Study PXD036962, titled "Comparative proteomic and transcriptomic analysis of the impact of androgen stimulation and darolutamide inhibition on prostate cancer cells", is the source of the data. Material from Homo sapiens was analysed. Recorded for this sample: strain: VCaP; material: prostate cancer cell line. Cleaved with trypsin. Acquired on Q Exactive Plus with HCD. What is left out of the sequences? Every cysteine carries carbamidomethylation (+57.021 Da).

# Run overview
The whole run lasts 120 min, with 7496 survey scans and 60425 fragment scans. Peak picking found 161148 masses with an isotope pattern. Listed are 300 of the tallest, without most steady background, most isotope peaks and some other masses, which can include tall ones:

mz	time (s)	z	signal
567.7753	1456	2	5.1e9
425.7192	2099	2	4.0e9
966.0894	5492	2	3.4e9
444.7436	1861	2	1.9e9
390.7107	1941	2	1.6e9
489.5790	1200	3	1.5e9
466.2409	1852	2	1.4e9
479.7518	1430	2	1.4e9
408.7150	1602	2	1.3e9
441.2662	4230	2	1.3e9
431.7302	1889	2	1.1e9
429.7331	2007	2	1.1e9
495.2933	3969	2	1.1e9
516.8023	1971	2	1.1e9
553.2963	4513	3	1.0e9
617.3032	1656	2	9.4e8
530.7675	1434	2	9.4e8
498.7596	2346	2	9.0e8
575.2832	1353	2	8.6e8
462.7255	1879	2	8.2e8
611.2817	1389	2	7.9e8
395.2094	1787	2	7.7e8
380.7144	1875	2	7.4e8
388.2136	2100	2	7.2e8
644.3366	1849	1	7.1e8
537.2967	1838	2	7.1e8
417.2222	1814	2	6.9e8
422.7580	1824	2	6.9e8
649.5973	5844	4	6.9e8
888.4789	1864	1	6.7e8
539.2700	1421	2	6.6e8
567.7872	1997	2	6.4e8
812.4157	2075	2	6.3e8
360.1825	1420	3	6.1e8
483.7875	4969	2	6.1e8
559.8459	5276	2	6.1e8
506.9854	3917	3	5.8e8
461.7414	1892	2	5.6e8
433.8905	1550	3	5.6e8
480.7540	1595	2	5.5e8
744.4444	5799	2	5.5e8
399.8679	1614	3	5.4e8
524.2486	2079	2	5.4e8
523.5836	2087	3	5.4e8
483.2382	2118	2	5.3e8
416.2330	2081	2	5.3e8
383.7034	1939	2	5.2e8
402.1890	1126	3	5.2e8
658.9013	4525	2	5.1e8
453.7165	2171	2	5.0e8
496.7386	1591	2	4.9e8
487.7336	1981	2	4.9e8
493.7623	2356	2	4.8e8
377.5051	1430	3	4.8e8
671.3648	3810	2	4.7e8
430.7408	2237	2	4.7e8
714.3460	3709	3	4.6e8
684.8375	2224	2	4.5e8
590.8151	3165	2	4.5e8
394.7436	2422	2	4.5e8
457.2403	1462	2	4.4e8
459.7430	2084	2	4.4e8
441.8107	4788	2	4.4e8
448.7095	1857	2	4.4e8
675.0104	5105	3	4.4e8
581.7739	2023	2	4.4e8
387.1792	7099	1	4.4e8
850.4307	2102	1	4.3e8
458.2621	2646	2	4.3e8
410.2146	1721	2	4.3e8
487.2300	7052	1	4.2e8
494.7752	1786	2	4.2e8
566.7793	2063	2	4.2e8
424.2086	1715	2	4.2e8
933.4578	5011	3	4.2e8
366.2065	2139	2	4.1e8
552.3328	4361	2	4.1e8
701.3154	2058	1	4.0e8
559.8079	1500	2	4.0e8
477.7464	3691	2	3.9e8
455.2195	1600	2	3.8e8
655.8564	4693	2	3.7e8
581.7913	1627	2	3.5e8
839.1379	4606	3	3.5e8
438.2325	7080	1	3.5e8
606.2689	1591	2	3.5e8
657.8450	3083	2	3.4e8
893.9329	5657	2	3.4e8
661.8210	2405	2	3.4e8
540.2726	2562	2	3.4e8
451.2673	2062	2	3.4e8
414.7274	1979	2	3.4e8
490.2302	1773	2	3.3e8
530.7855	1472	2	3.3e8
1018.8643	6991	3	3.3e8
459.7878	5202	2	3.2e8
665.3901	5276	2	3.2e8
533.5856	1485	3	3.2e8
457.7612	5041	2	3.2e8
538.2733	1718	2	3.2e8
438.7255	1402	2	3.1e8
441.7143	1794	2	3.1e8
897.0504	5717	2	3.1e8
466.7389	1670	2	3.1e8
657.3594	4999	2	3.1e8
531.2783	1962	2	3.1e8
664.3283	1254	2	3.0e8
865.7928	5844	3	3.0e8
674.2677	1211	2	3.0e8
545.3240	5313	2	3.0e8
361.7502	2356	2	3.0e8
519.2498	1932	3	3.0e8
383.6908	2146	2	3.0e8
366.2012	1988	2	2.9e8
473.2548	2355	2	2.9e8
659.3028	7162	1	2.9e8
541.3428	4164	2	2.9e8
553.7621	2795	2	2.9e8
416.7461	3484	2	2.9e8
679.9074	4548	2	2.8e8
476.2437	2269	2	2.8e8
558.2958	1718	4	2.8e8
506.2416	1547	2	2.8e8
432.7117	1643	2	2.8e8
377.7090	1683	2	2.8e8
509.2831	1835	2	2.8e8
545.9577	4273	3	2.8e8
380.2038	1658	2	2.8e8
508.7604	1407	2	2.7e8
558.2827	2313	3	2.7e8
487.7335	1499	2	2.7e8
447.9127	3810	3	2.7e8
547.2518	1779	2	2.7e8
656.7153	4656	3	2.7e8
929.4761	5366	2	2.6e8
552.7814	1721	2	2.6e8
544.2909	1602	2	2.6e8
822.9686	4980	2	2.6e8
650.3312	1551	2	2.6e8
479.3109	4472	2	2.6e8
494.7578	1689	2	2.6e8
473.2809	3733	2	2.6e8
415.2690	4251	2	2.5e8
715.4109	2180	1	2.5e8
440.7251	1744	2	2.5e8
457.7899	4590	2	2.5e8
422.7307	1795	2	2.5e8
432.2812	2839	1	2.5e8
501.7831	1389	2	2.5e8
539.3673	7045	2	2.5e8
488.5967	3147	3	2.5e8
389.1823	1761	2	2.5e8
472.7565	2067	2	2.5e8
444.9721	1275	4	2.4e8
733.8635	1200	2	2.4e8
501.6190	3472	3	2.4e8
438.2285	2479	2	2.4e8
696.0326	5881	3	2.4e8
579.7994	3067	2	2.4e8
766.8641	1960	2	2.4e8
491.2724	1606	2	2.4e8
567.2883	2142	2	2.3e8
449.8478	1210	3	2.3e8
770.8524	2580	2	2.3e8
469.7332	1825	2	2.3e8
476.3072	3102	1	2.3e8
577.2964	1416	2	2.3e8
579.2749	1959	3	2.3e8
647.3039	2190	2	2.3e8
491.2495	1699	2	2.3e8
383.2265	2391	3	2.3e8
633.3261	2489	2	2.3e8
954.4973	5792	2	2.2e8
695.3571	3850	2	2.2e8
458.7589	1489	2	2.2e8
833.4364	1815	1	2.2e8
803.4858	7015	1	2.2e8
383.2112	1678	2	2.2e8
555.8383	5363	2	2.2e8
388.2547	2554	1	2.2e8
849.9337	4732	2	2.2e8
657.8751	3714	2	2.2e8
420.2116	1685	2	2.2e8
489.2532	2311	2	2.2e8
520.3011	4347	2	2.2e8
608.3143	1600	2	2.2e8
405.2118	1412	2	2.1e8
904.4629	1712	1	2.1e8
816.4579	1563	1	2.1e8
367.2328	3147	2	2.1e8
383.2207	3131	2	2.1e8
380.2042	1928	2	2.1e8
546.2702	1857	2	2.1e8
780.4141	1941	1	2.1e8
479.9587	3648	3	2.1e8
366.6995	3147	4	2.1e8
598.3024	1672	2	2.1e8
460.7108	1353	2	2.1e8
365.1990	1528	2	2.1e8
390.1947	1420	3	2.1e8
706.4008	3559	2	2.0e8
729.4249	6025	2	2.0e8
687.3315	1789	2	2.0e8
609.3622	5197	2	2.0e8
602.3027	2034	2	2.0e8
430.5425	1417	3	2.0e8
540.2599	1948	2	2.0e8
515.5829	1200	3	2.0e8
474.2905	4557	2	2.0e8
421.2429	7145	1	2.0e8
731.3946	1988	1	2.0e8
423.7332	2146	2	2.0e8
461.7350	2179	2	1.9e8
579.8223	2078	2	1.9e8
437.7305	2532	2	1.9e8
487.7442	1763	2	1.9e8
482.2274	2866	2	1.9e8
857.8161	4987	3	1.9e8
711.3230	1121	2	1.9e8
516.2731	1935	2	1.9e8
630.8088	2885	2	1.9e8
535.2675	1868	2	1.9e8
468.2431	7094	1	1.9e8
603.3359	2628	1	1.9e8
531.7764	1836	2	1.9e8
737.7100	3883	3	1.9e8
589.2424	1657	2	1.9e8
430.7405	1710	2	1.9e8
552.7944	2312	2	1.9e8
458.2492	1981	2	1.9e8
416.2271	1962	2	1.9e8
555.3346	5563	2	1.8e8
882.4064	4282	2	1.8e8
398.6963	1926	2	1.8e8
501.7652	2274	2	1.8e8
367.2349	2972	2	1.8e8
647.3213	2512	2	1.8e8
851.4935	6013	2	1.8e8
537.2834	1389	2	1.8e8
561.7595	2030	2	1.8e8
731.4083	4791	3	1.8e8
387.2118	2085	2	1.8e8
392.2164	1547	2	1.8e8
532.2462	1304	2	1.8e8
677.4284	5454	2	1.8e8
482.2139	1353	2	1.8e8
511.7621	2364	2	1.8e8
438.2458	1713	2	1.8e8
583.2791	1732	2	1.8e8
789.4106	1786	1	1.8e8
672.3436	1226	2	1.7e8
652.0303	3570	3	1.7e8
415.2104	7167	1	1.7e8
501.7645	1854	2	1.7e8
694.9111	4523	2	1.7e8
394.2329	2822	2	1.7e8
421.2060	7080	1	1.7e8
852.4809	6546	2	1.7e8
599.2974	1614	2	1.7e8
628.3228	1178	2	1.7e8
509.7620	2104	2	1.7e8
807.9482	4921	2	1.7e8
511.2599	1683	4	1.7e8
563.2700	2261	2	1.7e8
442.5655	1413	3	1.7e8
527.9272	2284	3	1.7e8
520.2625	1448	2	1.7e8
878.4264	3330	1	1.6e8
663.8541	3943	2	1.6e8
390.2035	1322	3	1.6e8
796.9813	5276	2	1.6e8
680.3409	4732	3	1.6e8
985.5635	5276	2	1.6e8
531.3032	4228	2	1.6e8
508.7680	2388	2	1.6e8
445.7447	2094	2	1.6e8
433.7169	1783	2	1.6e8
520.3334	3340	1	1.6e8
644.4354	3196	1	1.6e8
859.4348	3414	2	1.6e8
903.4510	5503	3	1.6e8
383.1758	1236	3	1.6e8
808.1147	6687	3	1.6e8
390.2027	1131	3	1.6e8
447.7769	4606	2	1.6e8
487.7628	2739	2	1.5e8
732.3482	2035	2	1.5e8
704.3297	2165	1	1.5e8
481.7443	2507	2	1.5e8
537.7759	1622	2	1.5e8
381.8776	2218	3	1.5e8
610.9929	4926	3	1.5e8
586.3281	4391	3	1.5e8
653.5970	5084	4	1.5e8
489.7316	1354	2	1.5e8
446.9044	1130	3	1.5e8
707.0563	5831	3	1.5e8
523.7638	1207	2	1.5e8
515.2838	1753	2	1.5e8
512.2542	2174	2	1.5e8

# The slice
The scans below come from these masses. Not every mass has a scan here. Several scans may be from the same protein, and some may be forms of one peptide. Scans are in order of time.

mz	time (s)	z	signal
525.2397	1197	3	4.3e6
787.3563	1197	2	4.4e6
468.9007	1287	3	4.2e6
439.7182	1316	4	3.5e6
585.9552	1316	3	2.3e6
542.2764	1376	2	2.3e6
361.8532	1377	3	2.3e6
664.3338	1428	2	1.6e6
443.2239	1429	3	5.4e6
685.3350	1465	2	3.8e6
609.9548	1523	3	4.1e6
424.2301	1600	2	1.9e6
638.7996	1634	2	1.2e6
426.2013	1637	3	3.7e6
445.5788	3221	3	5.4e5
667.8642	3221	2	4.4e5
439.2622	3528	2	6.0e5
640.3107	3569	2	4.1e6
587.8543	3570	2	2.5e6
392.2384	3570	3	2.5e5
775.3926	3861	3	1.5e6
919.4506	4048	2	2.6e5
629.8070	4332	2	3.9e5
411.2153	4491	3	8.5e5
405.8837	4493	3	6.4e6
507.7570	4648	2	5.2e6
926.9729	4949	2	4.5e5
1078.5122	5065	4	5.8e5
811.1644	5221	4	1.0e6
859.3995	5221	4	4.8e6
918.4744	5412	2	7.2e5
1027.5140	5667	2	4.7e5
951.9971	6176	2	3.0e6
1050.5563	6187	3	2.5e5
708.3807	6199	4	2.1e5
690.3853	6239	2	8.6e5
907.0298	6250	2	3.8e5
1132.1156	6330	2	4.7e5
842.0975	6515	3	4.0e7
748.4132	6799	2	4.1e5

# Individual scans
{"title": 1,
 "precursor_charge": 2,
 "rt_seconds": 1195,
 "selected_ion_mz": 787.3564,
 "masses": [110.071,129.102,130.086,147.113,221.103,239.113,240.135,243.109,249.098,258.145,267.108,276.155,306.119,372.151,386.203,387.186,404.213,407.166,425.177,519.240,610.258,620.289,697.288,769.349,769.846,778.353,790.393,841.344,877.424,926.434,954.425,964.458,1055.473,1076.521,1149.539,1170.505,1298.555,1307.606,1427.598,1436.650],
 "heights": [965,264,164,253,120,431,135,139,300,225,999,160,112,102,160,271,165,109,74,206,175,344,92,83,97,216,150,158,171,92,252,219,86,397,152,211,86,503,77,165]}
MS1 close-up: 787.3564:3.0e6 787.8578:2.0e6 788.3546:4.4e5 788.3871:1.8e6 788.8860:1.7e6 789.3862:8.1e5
Candidates, best first:
1) HEGTGQSSGITDQEK	firm, 99%
Source protein: CCR4-NOT transcription complex subunit 10 (CNOT10, Q9H9A5)
Peak assignments:
- 147.113: y1
- 276.155: y2
- 404.213: y3
- 519.240: y4
- 620.289: y5
- 790.393: y7
- 877.424: y8
- 964.458: y9
- 1149.539: y11
- 1307.606: y13
- 1436.650: y14
- 267.108: b2
- 425.177: b4
- 610.258: b6
- 697.288: b7
- 841.344: b9
- 954.425: b10
- 1055.473: b11
- 1170.505: b12
- 1298.555: b13
- 1427.598: b14
- 129.102: y1-18
- 130.086: y1-17
- 258.145: y2-18
- 386.203: y3-18
- 387.186: y3-17
- 249.098: b2-18
- 306.119: b3-18
- 407.166: b4-18
- 239.113: a2
- 926.434: a10
- 778.353: precursor-18^2
- 110.071: imm(H)

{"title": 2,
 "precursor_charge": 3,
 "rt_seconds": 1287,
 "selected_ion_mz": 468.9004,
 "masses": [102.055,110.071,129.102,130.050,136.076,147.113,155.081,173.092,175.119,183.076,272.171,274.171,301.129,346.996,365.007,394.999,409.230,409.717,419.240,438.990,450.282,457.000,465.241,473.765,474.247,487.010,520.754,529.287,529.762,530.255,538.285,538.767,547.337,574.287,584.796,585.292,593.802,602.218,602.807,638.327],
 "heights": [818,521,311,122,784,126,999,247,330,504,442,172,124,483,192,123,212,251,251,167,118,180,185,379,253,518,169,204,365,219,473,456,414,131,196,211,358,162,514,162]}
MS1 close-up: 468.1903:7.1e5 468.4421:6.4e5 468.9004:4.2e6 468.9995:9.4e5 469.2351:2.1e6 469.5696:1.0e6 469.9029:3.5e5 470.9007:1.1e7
Candidates, best first:
1) EAEENREPFRK	firm, 99%
Source protein: Phospholipid-transporting ATPase IC (ATP8B1, O43520)
Peak assignments:
- 147.113: y1
- 450.282: y3
- 547.337: y4
- 274.171: y4^2
- 473.765: y7^2
- 538.285: y8^2
- 602.807: y9^2
- 638.327: y10^2
- 129.102: y1-18
- 593.802: y9-18^2
- 183.076: b2-18
- 102.055: a1
- 173.092: a2

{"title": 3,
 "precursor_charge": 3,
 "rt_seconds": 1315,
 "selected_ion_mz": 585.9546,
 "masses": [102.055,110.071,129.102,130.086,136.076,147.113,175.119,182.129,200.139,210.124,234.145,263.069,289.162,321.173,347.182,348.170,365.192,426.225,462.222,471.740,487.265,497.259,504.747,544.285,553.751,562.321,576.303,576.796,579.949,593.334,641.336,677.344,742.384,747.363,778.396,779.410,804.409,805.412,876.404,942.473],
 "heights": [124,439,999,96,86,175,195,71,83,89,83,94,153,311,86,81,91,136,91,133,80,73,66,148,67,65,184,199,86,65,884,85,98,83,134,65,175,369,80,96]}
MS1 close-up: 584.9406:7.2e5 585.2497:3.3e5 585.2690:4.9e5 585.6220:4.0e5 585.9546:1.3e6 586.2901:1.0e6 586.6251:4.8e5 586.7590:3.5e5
Candidates, best first:
1) EEKDQDELKPGPTNR	good, 90%
Source protein: Scaffold attachment factor B2 (SAFB2, Q14151)
Peak assignments:
- 175.119: y1
- 289.162: y2
- 487.265: y4
- 544.285: y5
- 641.336: y6
- 321.173: y6^2
- 102.055: a1
- 579.949: precursor-18^3

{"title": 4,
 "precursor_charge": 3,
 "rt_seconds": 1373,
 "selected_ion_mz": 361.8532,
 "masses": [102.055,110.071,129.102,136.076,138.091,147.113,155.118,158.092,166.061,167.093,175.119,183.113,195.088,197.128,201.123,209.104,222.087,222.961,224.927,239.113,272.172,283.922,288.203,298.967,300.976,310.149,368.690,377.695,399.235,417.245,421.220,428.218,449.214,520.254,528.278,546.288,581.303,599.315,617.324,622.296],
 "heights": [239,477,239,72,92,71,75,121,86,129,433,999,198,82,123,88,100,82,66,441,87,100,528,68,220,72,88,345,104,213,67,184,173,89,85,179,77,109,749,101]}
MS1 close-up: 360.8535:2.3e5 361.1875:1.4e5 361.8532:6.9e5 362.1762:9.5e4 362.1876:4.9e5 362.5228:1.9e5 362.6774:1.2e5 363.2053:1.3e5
Candidates, best first:
1) EVTHAEEIR	firm, 99%
Source protein: Oxysterol-binding protein-related protein 1 (OSBPL1A, Q9BXW6)
Peak assignments:
- 175.119: y1
- 288.203: y2
- 417.245: y3
- 546.288: y4
- 617.324: y5
- 377.695: y6^2
- 428.218: y7^2
- 158.092: y1-17
- 399.235: y3-18
- 528.278: y4-18
- 599.315: y5-18
- 368.690: y6-18^2
- 449.214: b4-18
- 520.254: b5-18
- 102.055: a1
- 201.123: a2
- 209.104: int. HA
- 239.113: int. TH
- 310.149: int. THA
- 110.071: imm(H)

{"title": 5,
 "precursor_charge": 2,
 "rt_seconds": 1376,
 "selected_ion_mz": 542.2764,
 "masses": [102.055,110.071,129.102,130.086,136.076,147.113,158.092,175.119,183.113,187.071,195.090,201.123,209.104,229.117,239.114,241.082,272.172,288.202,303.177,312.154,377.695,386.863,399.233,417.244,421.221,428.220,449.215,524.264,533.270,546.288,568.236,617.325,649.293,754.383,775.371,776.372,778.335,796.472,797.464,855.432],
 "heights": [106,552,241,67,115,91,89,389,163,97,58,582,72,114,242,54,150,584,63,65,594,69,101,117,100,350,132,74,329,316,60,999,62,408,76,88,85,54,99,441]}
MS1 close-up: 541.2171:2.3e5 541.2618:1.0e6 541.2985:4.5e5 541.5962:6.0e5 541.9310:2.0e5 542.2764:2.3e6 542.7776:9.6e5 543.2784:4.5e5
The same neutral mass as scan 4, in a different charge state and at about the same time. Recurring here: that scan's y1, y2, y3, y4, y5, y6^2 and y7^2.
Candidates, best first:
1) EVTHAEEIR	firm, 99%
Source protein: Oxysterol-binding protein-related protein 1 (OSBPL1A, Q9BXW6)
Peak assignments:
- 175.119: y1
- 288.202: y2
- 417.244: y3
- 546.288: y4
- 617.325: y5
- 754.383: y6
- 377.695: y6^2
- 855.432: y7
- 428.220: y7^2
- 229.117: b2
- 158.092: y1-17
- 399.233: y3-18
- 312.154: b3-18
- 449.215: b4-18
- 649.293: b6-18
- 778.335: b7-18
- 102.055: a1
- 201.123: a2
- 533.270: precursor-18^2
- 209.104: int. HA
- 239.114: int. TH
- 110.071: imm(H)

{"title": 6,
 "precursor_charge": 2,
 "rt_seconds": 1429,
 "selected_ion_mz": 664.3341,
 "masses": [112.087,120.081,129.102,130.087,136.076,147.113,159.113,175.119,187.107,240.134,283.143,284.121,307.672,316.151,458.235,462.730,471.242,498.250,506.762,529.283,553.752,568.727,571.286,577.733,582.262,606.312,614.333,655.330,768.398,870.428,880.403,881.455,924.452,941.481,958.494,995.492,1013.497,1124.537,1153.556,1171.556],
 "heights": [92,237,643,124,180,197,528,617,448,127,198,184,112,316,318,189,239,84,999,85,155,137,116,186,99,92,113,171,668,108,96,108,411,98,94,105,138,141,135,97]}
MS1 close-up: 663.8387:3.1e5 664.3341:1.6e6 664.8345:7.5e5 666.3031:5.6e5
Candidates, best first:
1) SVEAPTERPGER	firm, 99%
Source protein: Gem-associated protein 8 (GEMIN8, Q9NWZ8)
Peak assignments:
- 175.119: y1
- 458.235: y4
- 614.333: y5
- 941.481: y8
- 471.242: y8^2
- 506.762: y9^2
- 571.286: y10^2
- 187.107: b2
- 316.151: b3
- 870.428: b8
- 1153.556: b11
- 924.452: y8-17
- 462.730: y8-17^2
- 995.492: y9-17
- 498.250: y9-17^2
- 1124.537: y10-17
- 159.113: a2
- 655.330: precursor-18^2
- 284.121: int. PGE
- 112.087: imm(R-17)

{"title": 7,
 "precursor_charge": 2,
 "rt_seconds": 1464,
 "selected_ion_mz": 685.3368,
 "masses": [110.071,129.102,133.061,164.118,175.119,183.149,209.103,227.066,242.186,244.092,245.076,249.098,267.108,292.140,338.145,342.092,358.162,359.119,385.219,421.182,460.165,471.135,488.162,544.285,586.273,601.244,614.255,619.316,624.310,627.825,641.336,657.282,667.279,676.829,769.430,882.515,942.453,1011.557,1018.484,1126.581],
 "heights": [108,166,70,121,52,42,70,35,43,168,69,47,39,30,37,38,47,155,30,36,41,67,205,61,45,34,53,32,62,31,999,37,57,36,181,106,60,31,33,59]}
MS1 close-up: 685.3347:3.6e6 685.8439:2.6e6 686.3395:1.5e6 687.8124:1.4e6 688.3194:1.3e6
Relative to scan 3, the neutral mass is about 386.18 Da lighter. The peaks in common include scan 3's y1, y5 and y6.
Candidates, best first:
1) DQDELKPGPTNR	firm, 99%
Source protein: Scaffold attachment factor B2 (SAFB2, Q14151)
Peak assignments:
- 175.119: y1
- 544.285: y5
- 641.336: y6
- 769.430: y7
- 385.219: y7^2
- 882.515: y8
- 1011.557: y9
- 1126.581: y10
- 627.825: y11^2
- 244.092: b2
- 359.119: b3
- 488.162: b4
- 601.244: b5
- 624.310: y6-17
- 619.316: y11-17^2
- 227.066: b2-17
- 342.092: b3-17
- 471.135: b4-17
- 460.165: a4
- 676.829: precursor-17^2
- 242.186: int. LK
- 245.076: int. DE
- 358.162: int. DEL

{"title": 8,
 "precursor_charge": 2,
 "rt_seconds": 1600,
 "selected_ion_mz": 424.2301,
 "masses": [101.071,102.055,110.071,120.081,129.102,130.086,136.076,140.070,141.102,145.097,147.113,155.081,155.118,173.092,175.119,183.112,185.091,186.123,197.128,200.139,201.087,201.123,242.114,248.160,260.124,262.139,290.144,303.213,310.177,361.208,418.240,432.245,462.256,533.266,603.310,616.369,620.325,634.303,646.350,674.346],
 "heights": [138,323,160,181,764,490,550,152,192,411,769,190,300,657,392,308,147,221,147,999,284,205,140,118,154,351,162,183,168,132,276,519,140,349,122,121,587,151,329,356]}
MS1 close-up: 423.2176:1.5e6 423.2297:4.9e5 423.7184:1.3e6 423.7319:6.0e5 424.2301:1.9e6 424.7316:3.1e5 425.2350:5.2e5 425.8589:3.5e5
Candidates, best first:
1) NISATVDK	firm, 98%
Source protein: Exocyst complex component 6B (EXOC6B, Q9Y2D4)
Peak assignments:
- 147.113: y1
- 262.139: y2
- 361.208: y3
- 462.256: y4
- 620.325: y6
- 129.102: y1-18
- 130.086: y1-17
- 200.139: a2
- 242.114: int. SAT-18
- 260.124: int. SAT

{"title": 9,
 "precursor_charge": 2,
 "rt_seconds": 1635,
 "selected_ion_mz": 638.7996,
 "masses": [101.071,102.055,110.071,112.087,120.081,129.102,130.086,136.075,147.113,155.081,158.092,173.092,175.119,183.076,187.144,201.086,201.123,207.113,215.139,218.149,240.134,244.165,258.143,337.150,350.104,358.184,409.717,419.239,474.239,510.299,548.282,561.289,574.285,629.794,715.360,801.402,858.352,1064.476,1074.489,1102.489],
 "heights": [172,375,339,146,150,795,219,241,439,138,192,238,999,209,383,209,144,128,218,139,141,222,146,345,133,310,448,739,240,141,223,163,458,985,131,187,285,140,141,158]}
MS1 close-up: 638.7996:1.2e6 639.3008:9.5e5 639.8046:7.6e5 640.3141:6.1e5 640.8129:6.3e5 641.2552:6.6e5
Compared with scan 2, the neutral mass is about 128.09 Da lighter. Shifted by that mass, divided by the ion's charge: scan 2's y4 to 419.239 (y3 here), y7^2 to 409.717 (y6^2 here), y8^2 to 474.239 (y7^2 here), y10^2 to 574.285 (y9^2 here).
Candidates, best first:
1) EAEENREPFR	firm, 99%
Source protein: Phospholipid-transporting ATPase IC (ATP8B1, O43520)
Peak assignments:
- 175.119: y1
- 419.239: y3
- 548.282: y4
- 409.717: y6^2
- 474.239: y7^2
- 574.285: y9^2
- 201.086: b2
- 858.352: b7
- 1102.489: b9
- 158.092: y1-17
- 801.402: y6-17
- 183.076: b2-18
- 102.055: a1
- 173.092: a2
- 1074.489: a9
- 629.794: precursor-18^2
- 112.087: imm(R-17)
- 120.081: imm(F)

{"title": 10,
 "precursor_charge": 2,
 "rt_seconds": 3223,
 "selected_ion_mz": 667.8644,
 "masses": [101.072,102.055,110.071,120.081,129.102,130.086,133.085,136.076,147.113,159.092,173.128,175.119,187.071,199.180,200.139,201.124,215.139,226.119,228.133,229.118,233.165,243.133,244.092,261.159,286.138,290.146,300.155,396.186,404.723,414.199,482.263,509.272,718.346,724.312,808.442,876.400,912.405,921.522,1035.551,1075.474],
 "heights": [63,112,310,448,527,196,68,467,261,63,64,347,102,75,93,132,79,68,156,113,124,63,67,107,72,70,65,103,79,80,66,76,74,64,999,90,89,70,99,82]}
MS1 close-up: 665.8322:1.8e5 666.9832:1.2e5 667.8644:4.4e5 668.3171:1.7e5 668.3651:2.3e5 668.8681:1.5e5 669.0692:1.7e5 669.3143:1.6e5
Candidates, best first:
1) EGLNLPSQLAHR	good, 90%
Source protein: Replication factor C subunit 3 (RFC3, P40938)
Peak assignments:
- 175.119: y1
- 808.442: y7
- 404.723: y7^2
- 921.522: y8
- 187.071: b2
- 300.155: b3
- 414.199: b4
- 396.186: b4-18
- 509.272: b5-18
- 102.055: a1
- 101.072: imm(Q)
- 110.071: imm(H)

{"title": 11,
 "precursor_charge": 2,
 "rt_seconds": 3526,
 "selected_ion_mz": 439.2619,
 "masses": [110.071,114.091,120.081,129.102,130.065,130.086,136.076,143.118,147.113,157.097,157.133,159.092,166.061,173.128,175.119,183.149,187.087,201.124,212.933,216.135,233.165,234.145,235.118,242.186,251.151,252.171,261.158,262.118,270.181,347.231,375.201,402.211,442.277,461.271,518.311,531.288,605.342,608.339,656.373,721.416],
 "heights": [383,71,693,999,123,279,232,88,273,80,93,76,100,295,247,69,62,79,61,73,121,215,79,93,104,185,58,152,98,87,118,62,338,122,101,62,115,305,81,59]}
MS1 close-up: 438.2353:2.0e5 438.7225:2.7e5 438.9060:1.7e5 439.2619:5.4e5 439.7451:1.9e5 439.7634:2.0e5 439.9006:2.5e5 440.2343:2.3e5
Candidates, best first:
1) [Formyl]-KLFNLSK	good, 90%
Source protein: Small ribosomal subunit protein eS6 (RPS6, P62753)
Peak assignments:
- 147.113: y1
- 234.145: y2
- 347.231: y3
- 461.271: y4
- 608.339: y5
- 157.097: b1
- 270.181: b2
- 531.288: b4
- 130.086: y1-17
- 216.135: y2-18
- 252.171: b2-18
- 129.102: a1
- 242.186: a2
- 173.128: int. LS-28
- 201.124: int. LS
- 233.165: int. LF-28
- 261.158: int. LF
- 262.118: int. FN
- 375.201: int. LFN
- 120.081: imm(F)

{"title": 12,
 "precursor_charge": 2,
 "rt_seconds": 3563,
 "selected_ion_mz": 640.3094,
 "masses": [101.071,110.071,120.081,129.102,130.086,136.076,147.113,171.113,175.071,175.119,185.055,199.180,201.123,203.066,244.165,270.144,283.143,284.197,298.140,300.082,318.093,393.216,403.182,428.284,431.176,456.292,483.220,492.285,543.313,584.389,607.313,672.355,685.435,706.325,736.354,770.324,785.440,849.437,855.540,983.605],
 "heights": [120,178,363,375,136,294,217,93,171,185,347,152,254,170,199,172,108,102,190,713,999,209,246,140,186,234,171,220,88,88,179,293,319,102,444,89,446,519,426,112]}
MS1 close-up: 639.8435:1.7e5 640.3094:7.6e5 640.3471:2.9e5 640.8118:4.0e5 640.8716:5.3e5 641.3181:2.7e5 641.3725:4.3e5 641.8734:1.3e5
Candidates, best first:
1) DSDIIEDVM[Oxidation]VK	firm, 99%
Source protein: Endonuclease domain-containing 1 protein (ENDOD1, O94919)
Peak assignments:
- 147.113: y1
- 393.216: y3
- 492.285: y4
- 607.313: y5
- 736.354: y6
- 849.437: y7
- 203.066: b2
- 318.093: b3
- 431.176: b4
- 129.102: y1-18
- 130.086: y1-17
- 428.284: y4-64
- 543.313: y5-64
- 672.355: y6-64
- 785.440: y7-64
- 185.055: b2-18
- 300.082: b3-18
- 770.324: b7-18
- 175.071: a2
- 403.182: a4

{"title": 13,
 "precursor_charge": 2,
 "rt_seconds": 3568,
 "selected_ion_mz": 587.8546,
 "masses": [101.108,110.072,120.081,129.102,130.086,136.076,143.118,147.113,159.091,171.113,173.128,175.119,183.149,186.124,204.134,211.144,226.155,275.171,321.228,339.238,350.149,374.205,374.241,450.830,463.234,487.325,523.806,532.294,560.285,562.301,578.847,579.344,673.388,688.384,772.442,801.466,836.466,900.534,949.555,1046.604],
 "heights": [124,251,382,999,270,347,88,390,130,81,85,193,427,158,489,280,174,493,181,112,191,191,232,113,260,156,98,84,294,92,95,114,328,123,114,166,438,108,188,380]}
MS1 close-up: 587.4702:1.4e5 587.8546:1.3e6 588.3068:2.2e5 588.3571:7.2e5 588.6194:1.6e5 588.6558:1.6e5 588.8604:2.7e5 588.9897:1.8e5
Candidates, best first:
1) KPIYWIVAGK	firm, 99%
Source protein: Syndetin (VPS50, Q96JG6)
Peak assignments:
- 147.113: y1
- 204.134: y2
- 275.171: y3
- 374.241: y4
- 487.325: y5
- 836.466: y7
- 949.555: y8
- 1046.604: y9
- 523.806: y9^2
- 226.155: b2
- 339.238: b3
- 688.384: b5
- 801.466: b6
- 900.534: b7
- 129.102: y1-18
- 130.086: y1-17
- 186.124: y2-18
- 321.228: b3-18
- 101.108: a1
- 578.847: precursor-18^2
- 579.344: precursor-17^2
- 143.118: int. VA-28
- 171.113: int. VA
- 183.149: int. PI-28
- 211.144: int. PI
- 350.149: int. YW
- 374.205: int. PIY
- 463.234: int. IYW
- 560.285: int. PIYW
- 562.301: int. YWIV
- 772.442: int. PIYWIV
- 136.076: imm(Y)
- 159.091: imm(W)

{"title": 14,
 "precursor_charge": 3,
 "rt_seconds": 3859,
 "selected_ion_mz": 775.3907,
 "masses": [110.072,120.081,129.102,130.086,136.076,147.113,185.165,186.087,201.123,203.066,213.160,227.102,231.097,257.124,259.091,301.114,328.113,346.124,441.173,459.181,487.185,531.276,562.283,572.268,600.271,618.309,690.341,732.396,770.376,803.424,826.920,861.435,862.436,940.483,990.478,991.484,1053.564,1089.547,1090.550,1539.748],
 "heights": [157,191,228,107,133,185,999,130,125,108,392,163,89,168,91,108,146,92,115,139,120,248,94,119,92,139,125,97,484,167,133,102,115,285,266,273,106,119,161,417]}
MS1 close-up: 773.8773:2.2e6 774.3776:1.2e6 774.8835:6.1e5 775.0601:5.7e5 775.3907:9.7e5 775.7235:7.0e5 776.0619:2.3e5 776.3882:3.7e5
Candidates, best first:
1) LVSDGQALPEMEIHLQTNAEK isolated at M+1	fair, 80%
2) LVSDGQ[Deamidated]ALPEMEIHLQTNAEK	speculative, 5%
The 1 Da shift has two readings: isotope or deamidation.
Source protein: Heat shock protein 75 kDa, mitochondrial (TRAP1, Q12931)
Peak assignments for the leading candidate:
- 147.113: y1
- 562.283: y5
- 690.341: y6
- 803.424: y7
- 940.483: y8
- 1053.564: y9
- 1539.748: y13
- 770.376: y13^2
- 826.920: y14^2
- 862.436: y15^2
- 213.160: b2
- 129.102: y1-18
- 130.086: y1-17
- 185.165: a2
- 186.087: int. GQ
- 203.066: int. SD
- 227.102: int. PE
- 257.124: int. GQA
- 301.114: int. DGQ
- 487.185: int. PEME
- 600.271: int. PEMEI
- 110.072: imm(H)

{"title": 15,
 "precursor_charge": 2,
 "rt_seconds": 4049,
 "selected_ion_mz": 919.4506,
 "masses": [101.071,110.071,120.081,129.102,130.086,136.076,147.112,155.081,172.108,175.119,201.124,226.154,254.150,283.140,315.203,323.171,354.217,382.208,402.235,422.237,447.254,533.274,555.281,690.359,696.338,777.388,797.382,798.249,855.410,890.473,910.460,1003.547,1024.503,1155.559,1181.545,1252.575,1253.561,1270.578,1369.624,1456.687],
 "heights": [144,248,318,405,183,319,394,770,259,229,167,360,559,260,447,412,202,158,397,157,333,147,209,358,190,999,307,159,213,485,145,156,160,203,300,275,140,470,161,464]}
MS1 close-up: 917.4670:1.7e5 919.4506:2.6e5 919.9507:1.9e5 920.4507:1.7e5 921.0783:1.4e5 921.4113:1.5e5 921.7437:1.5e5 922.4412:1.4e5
Candidates, best first:
1) GAPGVSVDMNITYMSPAK	firm, 99%
Source protein: Acyl-coenzyme A thioesterase 13 (ACOT13, Q9NPJ3)
Peak assignments:
- 147.112: y1
- 315.203: y3
- 402.235: y4
- 533.274: y5
- 696.338: y6
- 797.382: y7
- 910.460: y8
- 1024.503: y9
- 1155.559: y10
- 1270.578: y11
- 1369.624: y12
- 1456.687: y13
- 855.410: y16^2
- 283.140: b4
- 382.208: b5
- 129.102: y1-18
- 130.086: y1-17
- 201.124: y2-17
- 1252.575: y11-18
- 1253.561: y11-17
- 101.071: a2
- 155.081: int. PG
- 254.150: int. PGV
- 136.076: imm(Y)

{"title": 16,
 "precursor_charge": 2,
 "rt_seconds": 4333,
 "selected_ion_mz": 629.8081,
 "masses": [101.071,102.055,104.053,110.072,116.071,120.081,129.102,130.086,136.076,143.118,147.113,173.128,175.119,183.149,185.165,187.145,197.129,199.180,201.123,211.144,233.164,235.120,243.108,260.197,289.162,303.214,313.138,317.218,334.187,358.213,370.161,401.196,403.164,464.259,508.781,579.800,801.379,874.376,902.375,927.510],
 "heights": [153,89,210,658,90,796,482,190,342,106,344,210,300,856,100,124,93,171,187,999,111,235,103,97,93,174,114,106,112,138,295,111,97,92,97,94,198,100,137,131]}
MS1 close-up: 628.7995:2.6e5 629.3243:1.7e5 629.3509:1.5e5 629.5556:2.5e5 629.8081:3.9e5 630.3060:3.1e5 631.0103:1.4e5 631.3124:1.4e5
Candidates, best first: none found

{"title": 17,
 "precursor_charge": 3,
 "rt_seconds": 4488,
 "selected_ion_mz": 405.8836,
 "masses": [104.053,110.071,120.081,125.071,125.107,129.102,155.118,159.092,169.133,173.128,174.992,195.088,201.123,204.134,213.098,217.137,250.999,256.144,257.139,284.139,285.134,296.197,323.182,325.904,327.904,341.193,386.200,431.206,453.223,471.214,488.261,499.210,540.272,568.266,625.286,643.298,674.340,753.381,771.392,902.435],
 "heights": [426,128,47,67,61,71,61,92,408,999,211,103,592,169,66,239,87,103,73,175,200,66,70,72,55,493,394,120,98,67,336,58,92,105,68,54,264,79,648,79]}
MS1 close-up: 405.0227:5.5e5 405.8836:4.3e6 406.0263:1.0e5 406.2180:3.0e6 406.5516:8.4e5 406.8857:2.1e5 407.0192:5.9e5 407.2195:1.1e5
Candidates, best first:
1) LSLMPWFHGK	firm, 99%
Source protein: Tyrosine-protein kinase CSK (CSK, P41240) (or a close relative)
Peak assignments:
- 204.134: y2
- 341.193: y3
- 488.261: y4
- 674.340: y5
- 771.392: y6
- 386.200: y6^2
- 902.435: y7
- 201.123: b2
- 129.102: y1-18
- 323.182: y3-18
- 296.197: b3-18
- 173.128: a2
- 195.088: int. HG
- 256.144: int. PW-28
- 257.139: int. FH-28
- 284.139: int. PW
- 285.134: int. FH
- 431.206: int. PWF
- 471.214: int. WFH
- 568.266: int. PWFH
- 625.286: int. PWFHG
- 104.053: imm(M)
- 110.071: imm(H)
- 120.081: imm(F)
- 159.092: imm(W)

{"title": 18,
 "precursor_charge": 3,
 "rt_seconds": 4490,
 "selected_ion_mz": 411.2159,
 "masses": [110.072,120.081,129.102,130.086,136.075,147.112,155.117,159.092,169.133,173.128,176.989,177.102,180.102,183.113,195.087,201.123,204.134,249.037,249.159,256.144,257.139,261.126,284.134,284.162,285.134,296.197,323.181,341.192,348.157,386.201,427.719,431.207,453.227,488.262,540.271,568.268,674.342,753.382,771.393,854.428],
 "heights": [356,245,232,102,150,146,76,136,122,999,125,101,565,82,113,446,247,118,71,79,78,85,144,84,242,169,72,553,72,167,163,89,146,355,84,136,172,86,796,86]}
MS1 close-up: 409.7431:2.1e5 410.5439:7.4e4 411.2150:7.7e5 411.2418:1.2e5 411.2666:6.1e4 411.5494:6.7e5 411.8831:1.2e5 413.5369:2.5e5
Against scan 17, the neutral mass is about 16.00 Da heavier. The peaks in common include that scan's b2, y2, y3, y4, y5, y6 and y6^2.
Candidates, best first:
1) LSLM[Oxidation]PWFHGK	firm, 99%
Source protein: Tyrosine-protein kinase CSK (CSK, P41240) (or a close relative)
Peak assignments:
- 147.112: y1
- 204.134: y2
- 341.192: y3
- 488.262: y4
- 674.342: y5
- 771.393: y6
- 386.201: y6^2
- 201.123: b2
- 129.102: y1-18
- 130.086: y1-17
- 323.181: y3-18
- 854.428: y7-64
- 183.113: b2-18
- 296.197: b3-18
- 173.128: a2
- 195.087: int. HG
- 257.139: int. FH-28
- 261.126: int. LM[Oxidation]
- 285.134: int. FH
- 348.157: int. SLM[Oxidation]
- 431.207: int. PWF
- 568.268: int. PWFH
- 110.072: imm(H)
- 120.081: imm(F)
- 159.092: imm(W)

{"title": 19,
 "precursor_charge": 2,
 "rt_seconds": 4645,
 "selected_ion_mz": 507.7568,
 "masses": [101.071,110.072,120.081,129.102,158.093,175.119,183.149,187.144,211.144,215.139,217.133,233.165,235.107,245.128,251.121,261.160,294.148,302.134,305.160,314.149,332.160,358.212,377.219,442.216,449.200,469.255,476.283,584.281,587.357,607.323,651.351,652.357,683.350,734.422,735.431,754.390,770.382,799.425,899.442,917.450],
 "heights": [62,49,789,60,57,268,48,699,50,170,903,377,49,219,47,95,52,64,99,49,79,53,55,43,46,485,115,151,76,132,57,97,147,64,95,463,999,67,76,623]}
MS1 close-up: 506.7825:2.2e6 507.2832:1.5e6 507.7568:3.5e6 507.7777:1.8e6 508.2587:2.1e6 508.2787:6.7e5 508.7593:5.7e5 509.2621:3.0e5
Candidates, best first:
1) PFSVDFFR	firm, 99%
Source protein: U3 small nucleolar RNA-associated protein 6 homolog (UTP6, Q9NYH9)
Peak assignments:
- 175.119: y1
- 469.255: y3
- 584.281: y4
- 683.350: y5
- 770.382: y6
- 917.450: y7
- 245.128: b2
- 332.160: b3
- 158.093: y1-17
- 305.160: y2-17
- 899.442: y7-18
- 314.149: b3-18
- 217.133: a2
- 235.107: int. FS
- 302.134: int. SVD
- 449.200: int. FSVD
- 120.081: imm(F)

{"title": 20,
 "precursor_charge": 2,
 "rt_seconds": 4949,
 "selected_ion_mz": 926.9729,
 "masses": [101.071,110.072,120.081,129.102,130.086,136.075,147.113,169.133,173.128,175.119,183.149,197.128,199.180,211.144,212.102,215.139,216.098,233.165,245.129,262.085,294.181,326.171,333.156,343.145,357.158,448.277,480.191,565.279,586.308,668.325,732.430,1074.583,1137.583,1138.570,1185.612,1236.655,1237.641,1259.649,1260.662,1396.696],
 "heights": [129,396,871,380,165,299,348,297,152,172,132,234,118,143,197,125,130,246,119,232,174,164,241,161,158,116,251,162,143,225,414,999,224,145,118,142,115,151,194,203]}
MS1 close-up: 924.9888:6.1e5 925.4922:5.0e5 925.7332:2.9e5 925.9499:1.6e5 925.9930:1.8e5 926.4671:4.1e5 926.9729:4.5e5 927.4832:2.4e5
Candidates, best first:
1) FANM[Oxidation]LGQPGSTPLDLFK isolated at M+1	good, 90%
Source protein: Pre-mRNA-processing factor 40 homolog B (PRPF40B, Q6NWY9)
Peak assignments:
- 147.113: y1
- 294.181: y2
- 732.430: y6
- 1074.583: y10
- 333.156: b3
- 480.191: b4
- 129.102: y1-18
- 130.086: y1-17
- 1185.612: y11-17
- 326.171: int. PLD
- 101.071: imm(Q)
- 120.081: imm(F)

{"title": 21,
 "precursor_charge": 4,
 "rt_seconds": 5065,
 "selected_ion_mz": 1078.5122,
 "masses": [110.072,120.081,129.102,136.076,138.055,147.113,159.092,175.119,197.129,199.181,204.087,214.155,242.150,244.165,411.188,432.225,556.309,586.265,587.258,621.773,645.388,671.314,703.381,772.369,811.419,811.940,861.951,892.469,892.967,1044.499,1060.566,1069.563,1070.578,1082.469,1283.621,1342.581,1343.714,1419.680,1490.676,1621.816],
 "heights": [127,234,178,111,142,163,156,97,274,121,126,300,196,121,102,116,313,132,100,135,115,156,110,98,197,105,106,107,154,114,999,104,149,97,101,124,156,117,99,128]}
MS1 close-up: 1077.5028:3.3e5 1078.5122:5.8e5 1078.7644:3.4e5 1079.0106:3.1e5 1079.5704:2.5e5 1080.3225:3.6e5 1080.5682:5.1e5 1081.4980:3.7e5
Candidates, best first:
1) QIADFMASTSHAVFPTSSMNVSM[Oxidation]MTPINDLHTADSLNLAK isolated at M+1	speculative, 15%
2) QIADFMASTSHAVFPTSSMNVSMM[Oxidation]TPINDLHTADSLNLAK isolated at M+1	speculative, 15%
3) QIADFM[Oxidation]ASTSHAVFPTSSMNVSMMTPINDLHTADSLNLAK isolated at M+1	speculative, 15%
4) QIADFMASTSHAVFPTSSM[Oxidation]NVSMMTPINDLHTADSLNLAK isolated at M+1	speculative, 5%
Localization is not certain.
Source protein: Beta-adducin (ADD2, P35612), if the peptide is right
Peak assignments for the leading candidate:
- 147.113: y1
- 645.388: y6
- 1069.563: y10
- 811.419: y15^2
- 861.951: y16^2
- 1044.499: y19^2
- 242.150: b2
- 129.102: y1-18
- 411.188: b4-17
- 586.265: b11-18^2
- 621.773: b12-18^2
- 671.314: b13-18^2
- 214.155: a2
- 110.072: imm(H)
- 120.081: imm(F)

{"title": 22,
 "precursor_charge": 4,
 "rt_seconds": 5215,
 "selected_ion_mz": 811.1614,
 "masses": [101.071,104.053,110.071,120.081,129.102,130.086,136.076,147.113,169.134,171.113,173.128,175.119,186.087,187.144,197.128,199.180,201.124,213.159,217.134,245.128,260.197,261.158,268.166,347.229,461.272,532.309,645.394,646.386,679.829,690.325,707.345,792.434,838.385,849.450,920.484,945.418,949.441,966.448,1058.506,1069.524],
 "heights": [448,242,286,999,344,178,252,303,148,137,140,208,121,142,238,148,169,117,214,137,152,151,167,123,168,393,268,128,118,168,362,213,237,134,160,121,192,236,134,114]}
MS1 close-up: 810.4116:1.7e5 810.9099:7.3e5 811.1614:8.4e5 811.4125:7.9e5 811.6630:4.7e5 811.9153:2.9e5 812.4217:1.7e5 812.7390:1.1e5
Candidates, best first:
1) QLHEQAMQFGQLLTHLDTTQQM[Oxidation]IANSLK isolated at M+1	good, 85%
Source protein: Dynactin subunit 2 (DCTN2, Q13561)
Peak assignments:
- 147.113: y1
- 260.197: y2
- 347.229: y3
- 461.272: y4
- 532.309: y5
- 645.394: y6
- 792.434: y7
- 920.484: y8
- 707.345: b6
- 838.385: b7
- 966.448: b8
- 129.102: y1-18
- 130.086: y1-17
- 690.325: b6-17
- 101.071: a1
- 173.128: int. SL-28
- 186.087: int. GQ
- 201.124: int. SL
- 104.053: imm(M)
- 110.071: imm(H)
- 120.081: imm(F)

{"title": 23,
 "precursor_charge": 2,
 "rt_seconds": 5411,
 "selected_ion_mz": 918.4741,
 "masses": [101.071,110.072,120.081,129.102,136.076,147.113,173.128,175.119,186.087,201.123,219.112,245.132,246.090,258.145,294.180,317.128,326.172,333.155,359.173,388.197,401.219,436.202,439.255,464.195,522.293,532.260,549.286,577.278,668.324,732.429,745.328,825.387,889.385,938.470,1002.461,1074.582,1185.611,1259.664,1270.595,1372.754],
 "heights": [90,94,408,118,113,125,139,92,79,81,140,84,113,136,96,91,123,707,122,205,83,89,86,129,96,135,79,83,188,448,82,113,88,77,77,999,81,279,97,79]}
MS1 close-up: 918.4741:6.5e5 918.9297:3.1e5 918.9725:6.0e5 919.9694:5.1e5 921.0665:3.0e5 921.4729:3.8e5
Candidates, best first:
1) FANMLGQPGSTPLDLFK	firm, 99%
Source protein: Pre-mRNA-processing factor 40 homolog B (PRPF40B, Q6NWY9)
Peak assignments:
- 147.113: y1
- 294.180: y2
- 522.293: y4
- 732.429: y6
- 1074.582: y10
- 1259.664: y12
- 1372.754: y13
- 219.112: b2
- 333.155: b3
- 464.195: b4
- 577.278: b5
- 129.102: y1-18
- 1185.611: y11-17
- 745.328: b7-17
- 436.202: a4
- 549.286: a5
- 186.087: int. AN
- 245.132: int. ML
- 246.090: int. NM
- 317.128: int. ANM
- 326.172: int. PLD
- 359.173: int. NML
- 439.255: int. PLDL
- 101.071: imm(Q)
- 120.081: imm(F)

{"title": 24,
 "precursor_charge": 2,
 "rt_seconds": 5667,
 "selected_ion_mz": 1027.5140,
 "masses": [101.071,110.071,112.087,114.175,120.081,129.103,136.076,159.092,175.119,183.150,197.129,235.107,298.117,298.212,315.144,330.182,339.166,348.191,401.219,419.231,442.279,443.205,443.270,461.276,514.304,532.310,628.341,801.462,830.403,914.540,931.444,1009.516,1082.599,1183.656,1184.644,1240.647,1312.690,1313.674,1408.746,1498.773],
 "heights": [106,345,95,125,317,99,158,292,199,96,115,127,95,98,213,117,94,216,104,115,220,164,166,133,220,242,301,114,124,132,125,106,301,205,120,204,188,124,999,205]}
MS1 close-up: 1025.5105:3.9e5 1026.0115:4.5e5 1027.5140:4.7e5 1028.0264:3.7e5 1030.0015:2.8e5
Candidates, best first: unknown

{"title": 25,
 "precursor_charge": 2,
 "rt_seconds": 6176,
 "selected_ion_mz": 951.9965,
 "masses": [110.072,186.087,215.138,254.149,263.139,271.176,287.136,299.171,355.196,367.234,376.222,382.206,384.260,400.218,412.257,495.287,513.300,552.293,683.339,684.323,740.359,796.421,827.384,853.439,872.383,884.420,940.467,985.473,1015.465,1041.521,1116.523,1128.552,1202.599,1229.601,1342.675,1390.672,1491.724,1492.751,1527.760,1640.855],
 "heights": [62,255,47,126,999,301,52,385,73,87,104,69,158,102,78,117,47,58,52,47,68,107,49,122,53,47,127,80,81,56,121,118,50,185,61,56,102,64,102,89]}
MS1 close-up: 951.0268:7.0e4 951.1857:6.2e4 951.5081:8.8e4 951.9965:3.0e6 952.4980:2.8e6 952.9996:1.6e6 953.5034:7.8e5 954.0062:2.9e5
Candidates, best first:
1) GGALLTSTSGPGFHLMLPF	good, 90%
Source protein: Erlin-2 (ERLIN2, O94905)
Peak assignments:
- 263.139: y2
- 376.222: y3
- 1202.599: y11
- 1390.672: y13
- 1491.724: y14
- 186.087: b3
- 299.171: b4
- 412.257: b5
- 513.300: b6
- 1527.760: b16
- 1640.855: b17
- 495.287: b6-18
- 271.176: a4
- 384.260: a5
- 215.138: int. LT
- 552.293: int. PGFHL
- 110.072: imm(H)

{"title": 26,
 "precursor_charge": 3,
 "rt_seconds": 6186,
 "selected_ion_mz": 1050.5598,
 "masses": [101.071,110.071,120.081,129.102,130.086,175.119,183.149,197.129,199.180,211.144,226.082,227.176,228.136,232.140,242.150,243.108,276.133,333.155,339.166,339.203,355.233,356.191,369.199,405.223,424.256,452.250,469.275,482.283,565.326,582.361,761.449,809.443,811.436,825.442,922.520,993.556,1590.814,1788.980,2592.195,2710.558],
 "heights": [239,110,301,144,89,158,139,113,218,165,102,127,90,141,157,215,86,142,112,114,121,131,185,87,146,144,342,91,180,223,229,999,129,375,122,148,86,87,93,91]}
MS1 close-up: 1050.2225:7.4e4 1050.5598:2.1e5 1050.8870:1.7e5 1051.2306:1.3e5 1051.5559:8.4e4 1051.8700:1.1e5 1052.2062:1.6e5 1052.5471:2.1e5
Candidates, best first: none found

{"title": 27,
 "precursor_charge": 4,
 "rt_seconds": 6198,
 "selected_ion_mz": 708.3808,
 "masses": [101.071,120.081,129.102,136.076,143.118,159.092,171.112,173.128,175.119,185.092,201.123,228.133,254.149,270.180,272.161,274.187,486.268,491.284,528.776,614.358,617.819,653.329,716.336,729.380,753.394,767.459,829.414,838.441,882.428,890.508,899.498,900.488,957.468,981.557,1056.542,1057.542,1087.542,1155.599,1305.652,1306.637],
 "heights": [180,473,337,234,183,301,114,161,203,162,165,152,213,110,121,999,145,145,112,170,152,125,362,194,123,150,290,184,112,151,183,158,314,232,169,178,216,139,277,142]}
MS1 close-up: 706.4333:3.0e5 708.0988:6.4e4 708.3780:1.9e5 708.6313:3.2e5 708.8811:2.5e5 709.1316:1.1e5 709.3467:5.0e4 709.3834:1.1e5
Candidates, best first:
1) KWSANEIQVVVATVAFGMGIDKPDVR	firm, 99%
Source protein: ATP-dependent DNA helicase Q1 (RECQL, P46063)
Peak assignments:
- 175.119: y1
- 274.187: y2
- 486.268: y4
- 614.358: y5
- 729.380: y6
- 899.498: y8
- 1087.542: y10
- 617.819: y11^2
- 1305.652: y12
- 653.329: y12^2
- 753.394: y14^2
- 838.441: y16^2
- 716.336: b6
- 829.414: b7
- 957.468: b8
- 1056.542: b9
- 528.776: b9^2
- 1155.599: b10
- 143.118: int. VA-28
- 171.112: int. VA
- 173.128: int. TV-28
- 201.123: int. TV
- 228.133: int. QV
- 254.149: int. VAT-18
- 270.180: int. VVA
- 272.161: int. VAT
- 101.071: imm(Q)
- 120.081: imm(F)
- 159.092: imm(W)
- 1057.542: b9+i

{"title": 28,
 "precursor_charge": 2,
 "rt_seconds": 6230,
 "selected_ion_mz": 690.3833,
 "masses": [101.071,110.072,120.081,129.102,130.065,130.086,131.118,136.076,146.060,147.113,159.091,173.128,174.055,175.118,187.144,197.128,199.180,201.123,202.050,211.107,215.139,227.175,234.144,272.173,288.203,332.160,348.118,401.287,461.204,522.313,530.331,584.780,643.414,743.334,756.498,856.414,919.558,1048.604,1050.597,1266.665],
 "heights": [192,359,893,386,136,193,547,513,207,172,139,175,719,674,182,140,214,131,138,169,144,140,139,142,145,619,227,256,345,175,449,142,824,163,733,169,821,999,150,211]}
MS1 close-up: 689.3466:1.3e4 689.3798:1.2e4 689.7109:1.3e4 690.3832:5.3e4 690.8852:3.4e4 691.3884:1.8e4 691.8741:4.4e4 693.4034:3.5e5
Candidates, best first:
1) LW[Dioxidation]EYLLELLR	good, 90%
Source protein: Spectrin beta chain, non-erythrocytic 1 (SPTBN1, Q01082)
Peak assignments:
- 175.118: y1
- 288.203: y2
- 401.287: y3
- 530.331: y4
- 643.414: y5
- 756.498: y6
- 919.558: y7
- 1048.604: y8
- 1266.665: y9
- 332.160: b2
- 461.204: b3
- 199.180: int. LL-28
- 227.175: int. LL
- 348.118: int. W[Dioxidation]E
- 136.076: imm(Y)
- 159.091: imm(W)

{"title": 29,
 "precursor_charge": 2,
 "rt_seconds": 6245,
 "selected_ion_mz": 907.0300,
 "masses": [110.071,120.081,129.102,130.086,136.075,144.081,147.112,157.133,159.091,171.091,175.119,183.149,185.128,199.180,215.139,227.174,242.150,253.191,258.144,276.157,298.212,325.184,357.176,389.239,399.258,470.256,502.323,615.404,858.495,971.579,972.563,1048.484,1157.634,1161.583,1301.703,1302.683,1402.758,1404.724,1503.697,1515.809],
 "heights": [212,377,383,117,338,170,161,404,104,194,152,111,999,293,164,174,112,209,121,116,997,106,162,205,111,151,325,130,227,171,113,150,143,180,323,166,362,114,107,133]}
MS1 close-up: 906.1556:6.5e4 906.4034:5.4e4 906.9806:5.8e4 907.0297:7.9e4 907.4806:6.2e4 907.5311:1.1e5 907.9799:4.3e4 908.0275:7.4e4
Candidates, best first:
1) ALIITGSWLNEILLEK	firm, 99%
Source protein: Phospholipid-transporting ATPase IC (ATP8B1, O43520)
Peak assignments:
- 147.112: y1
- 276.157: y2
- 389.239: y3
- 502.323: y4
- 615.404: y5
- 858.495: y7
- 971.579: y8
- 1301.703: y11
- 1402.758: y12
- 185.128: b2
- 298.212: b3
- 129.102: y1-18
- 130.086: y1-17
- 258.144: y2-18
- 157.133: a2
- 199.180: int. LI-28
- 215.139: int. IT
- 227.174: int. LI
- 357.176: int. LNE
- 159.091: imm(W)

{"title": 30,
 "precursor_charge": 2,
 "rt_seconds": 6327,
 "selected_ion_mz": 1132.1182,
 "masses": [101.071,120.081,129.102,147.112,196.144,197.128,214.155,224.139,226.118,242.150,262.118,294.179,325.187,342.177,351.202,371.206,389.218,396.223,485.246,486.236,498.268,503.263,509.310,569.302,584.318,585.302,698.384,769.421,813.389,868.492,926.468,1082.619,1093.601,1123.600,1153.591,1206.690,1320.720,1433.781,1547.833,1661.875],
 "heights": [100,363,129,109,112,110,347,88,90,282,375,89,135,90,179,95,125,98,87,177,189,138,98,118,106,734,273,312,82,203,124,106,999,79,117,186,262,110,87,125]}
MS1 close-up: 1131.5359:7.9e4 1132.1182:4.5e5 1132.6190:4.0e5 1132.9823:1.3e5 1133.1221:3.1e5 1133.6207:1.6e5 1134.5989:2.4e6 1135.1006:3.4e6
Candidates, best first:
1) QIFNVNNLNLPQVALSFGFK	firm, 99%
Source protein: ATP-dependent RNA helicase DDX18 (DDX18, Q9NVP1)
Peak assignments:
- 147.112: y1
- 294.179: y2
- 351.202: y3
- 498.268: y4
- 585.302: y5
- 698.384: y6
- 769.421: y7
- 868.492: y8
- 1093.601: y10
- 1206.690: y11
- 1320.720: y12
- 242.150: b2
- 389.218: b3
- 503.263: b4
- 129.102: y1-18
- 224.139: b2-18
- 371.206: b3-18
- 485.246: b4-18
- 486.236: b4-17
- 584.318: b5-18
- 813.389: b7-17
- 926.468: b8-17
- 1153.591: b10-17
- 101.071: a1
- 214.155: a2
- 1123.600: precursor-17^2
- 226.118: int. PQ
- 262.118: int. FN
- 325.187: int. NLP
- 342.177: int. NNL
- 396.223: int. PQVA
- 509.310: int. PQVAL
- 120.081: imm(F)

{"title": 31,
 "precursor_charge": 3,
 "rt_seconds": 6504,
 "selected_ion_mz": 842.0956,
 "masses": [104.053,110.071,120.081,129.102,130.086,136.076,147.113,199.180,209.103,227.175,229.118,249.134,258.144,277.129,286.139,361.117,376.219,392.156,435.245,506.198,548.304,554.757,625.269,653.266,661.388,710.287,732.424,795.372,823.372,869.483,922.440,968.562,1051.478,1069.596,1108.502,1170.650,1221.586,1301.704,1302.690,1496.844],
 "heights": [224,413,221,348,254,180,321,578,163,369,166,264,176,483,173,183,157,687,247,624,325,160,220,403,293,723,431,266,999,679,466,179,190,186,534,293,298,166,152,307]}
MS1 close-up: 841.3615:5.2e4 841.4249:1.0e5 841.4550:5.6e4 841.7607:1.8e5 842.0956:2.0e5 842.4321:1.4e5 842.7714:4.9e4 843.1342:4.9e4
Candidates, best first: no peptide assigned

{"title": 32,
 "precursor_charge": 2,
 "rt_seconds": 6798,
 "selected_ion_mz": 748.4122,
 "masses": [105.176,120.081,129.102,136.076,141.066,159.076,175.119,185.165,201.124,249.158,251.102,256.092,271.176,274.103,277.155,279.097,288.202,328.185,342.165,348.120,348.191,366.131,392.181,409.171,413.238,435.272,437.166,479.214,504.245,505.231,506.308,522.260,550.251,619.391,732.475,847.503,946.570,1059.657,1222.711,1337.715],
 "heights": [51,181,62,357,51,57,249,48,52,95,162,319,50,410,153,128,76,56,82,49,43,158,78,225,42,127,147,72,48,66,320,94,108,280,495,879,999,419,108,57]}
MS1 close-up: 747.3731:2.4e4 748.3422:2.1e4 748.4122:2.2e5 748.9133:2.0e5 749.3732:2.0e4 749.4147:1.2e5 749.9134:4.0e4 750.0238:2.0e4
Candidates, best first:
1) ASDYLVDLIAFLR	firm, 99%
Source protein: Exocyst complex component 6B (EXOC6B, Q9Y2D4)
Peak assignments:
- 175.119: y1
- 288.202: y2
- 435.272: y3
- 506.308: y4
- 619.391: y5
- 732.475: y6
- 847.503: y7
- 946.570: y8
- 1059.657: y9
- 1222.711: y10
- 159.076: b2
- 274.103: b3
- 437.166: b4
- 550.251: b5
- 271.176: y2-17
- 141.066: b2-18
- 256.092: b3-18
- 409.171: a4
- 249.158: int. YL-28
- 251.102: int. DY-28
- 277.155: int. YL
- 279.097: int. DY
- 328.185: int. LVD
- 348.120: int. SDY-18
- 366.131: int. SDY
- 392.181: int. DYL
- 413.238: int. DLIA
- 479.214: int. SDYL
- 120.081: imm(F)
- 136.076: imm(Y)

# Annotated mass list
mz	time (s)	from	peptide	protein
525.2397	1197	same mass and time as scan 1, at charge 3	HEGTGQSSGITDQEK	CNOT10
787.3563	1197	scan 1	HEGTGQSSGITDQEK	CNOT10
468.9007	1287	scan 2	EAEENREPFRK	ATP8B1
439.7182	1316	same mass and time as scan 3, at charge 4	EEKDQDELKPGPTNR	SAFB2
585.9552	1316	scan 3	EEKDQDELKPGPTNR	SAFB2
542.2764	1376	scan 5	EVTHAEEIR	OSBPL1A
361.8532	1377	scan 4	EVTHAEEIR	OSBPL1A
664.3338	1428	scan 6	SVEAPTERPGER	GEMIN8
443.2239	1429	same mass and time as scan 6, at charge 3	SVEAPTERPGER	GEMIN8
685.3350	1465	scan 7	DQDELKPGPTNR	SAFB2
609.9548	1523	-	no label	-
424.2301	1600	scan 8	NISATVDK	EXOC6B
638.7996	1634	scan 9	EAEENREPFR	ATP8B1
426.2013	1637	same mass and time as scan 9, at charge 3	EAEENREPFR	ATP8B1
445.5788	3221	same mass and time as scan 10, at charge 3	EGLNLPSQLAHR	RFC3
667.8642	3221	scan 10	EGLNLPSQLAHR	RFC3
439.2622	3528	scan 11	[Formyl]-KLFNLSK	RPS6
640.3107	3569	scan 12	DSDIIEDVM[Oxidation]VK	ENDOD1
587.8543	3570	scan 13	KPIYWIVAGK	VPS50
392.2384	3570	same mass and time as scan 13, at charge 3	KPIYWIVAGK	VPS50
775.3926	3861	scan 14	LVSDGQALPEMEIHLQTNAEK isolated at M+1 (uncertain)	TRAP1
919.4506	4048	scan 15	GAPGVSVDMNITYMSPAK	ACOT13
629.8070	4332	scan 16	no label	-
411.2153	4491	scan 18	LSLM[Oxidation]PWFHGK	CSK (or a close relative)
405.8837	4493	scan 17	LSLMPWFHGK	CSK (or a close relative)
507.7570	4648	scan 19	PFSVDFFR	UTP6
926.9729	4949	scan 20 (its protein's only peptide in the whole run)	FANM[Oxidation]LGQPGSTPLDLFK isolated at M+1	PRPF40B (rests on one peptide)
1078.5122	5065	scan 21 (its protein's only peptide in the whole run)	QIADFMASTSHAVFPTSSMNVSM[Oxidation]MTPINDLHTADSLNLAK isolated at M+1 (only a guess)	ADD2, if the peptide is right (rests on one peptide)
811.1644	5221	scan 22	QLHEQAMQFGQLLTHLDTTQQM[Oxidation]IANSLK isolated at M+1	DCTN2
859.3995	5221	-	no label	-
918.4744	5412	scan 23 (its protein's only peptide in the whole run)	FANMLGQPGSTPLDLFK	PRPF40B (rests on one peptide)
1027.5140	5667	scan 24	no label	-
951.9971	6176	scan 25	GGALLTSTSGPGFHLMLPF	ERLIN2
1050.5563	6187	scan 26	no label	-
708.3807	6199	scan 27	KWSANEIQVVVATVAFGMGIDKPDVR	RECQL
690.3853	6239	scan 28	LW[Dioxidation]EYLLELLR	SPTBN1
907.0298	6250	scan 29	ALIITGSWLNEILLEK	ATP8B1
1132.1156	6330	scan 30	QIFNVNNLNLPQVALSFGFK	DDX18
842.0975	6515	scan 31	no label	-
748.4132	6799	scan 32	ASDYLVDLIAFLR	EXOC6B

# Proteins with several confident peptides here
- Scans 2, 9 and 29: 3 peptides of Phospholipid-transporting ATPase IC (ATP8B1, O43520). These scans cover residues 50-60 and 798-813 of its 1251 residues.
- Scans 3 and 7: 2 peptides of Scaffold attachment factor B2 (SAFB2, Q14151). These scans cover residues 543-557 of its 953 residues.
- Scans 8 and 32: 2 peptides of Exocyst complex component 6B (EXOC6B, Q9Y2D4). These scans cover residues 126-133 and 638-650 of its 811 residues.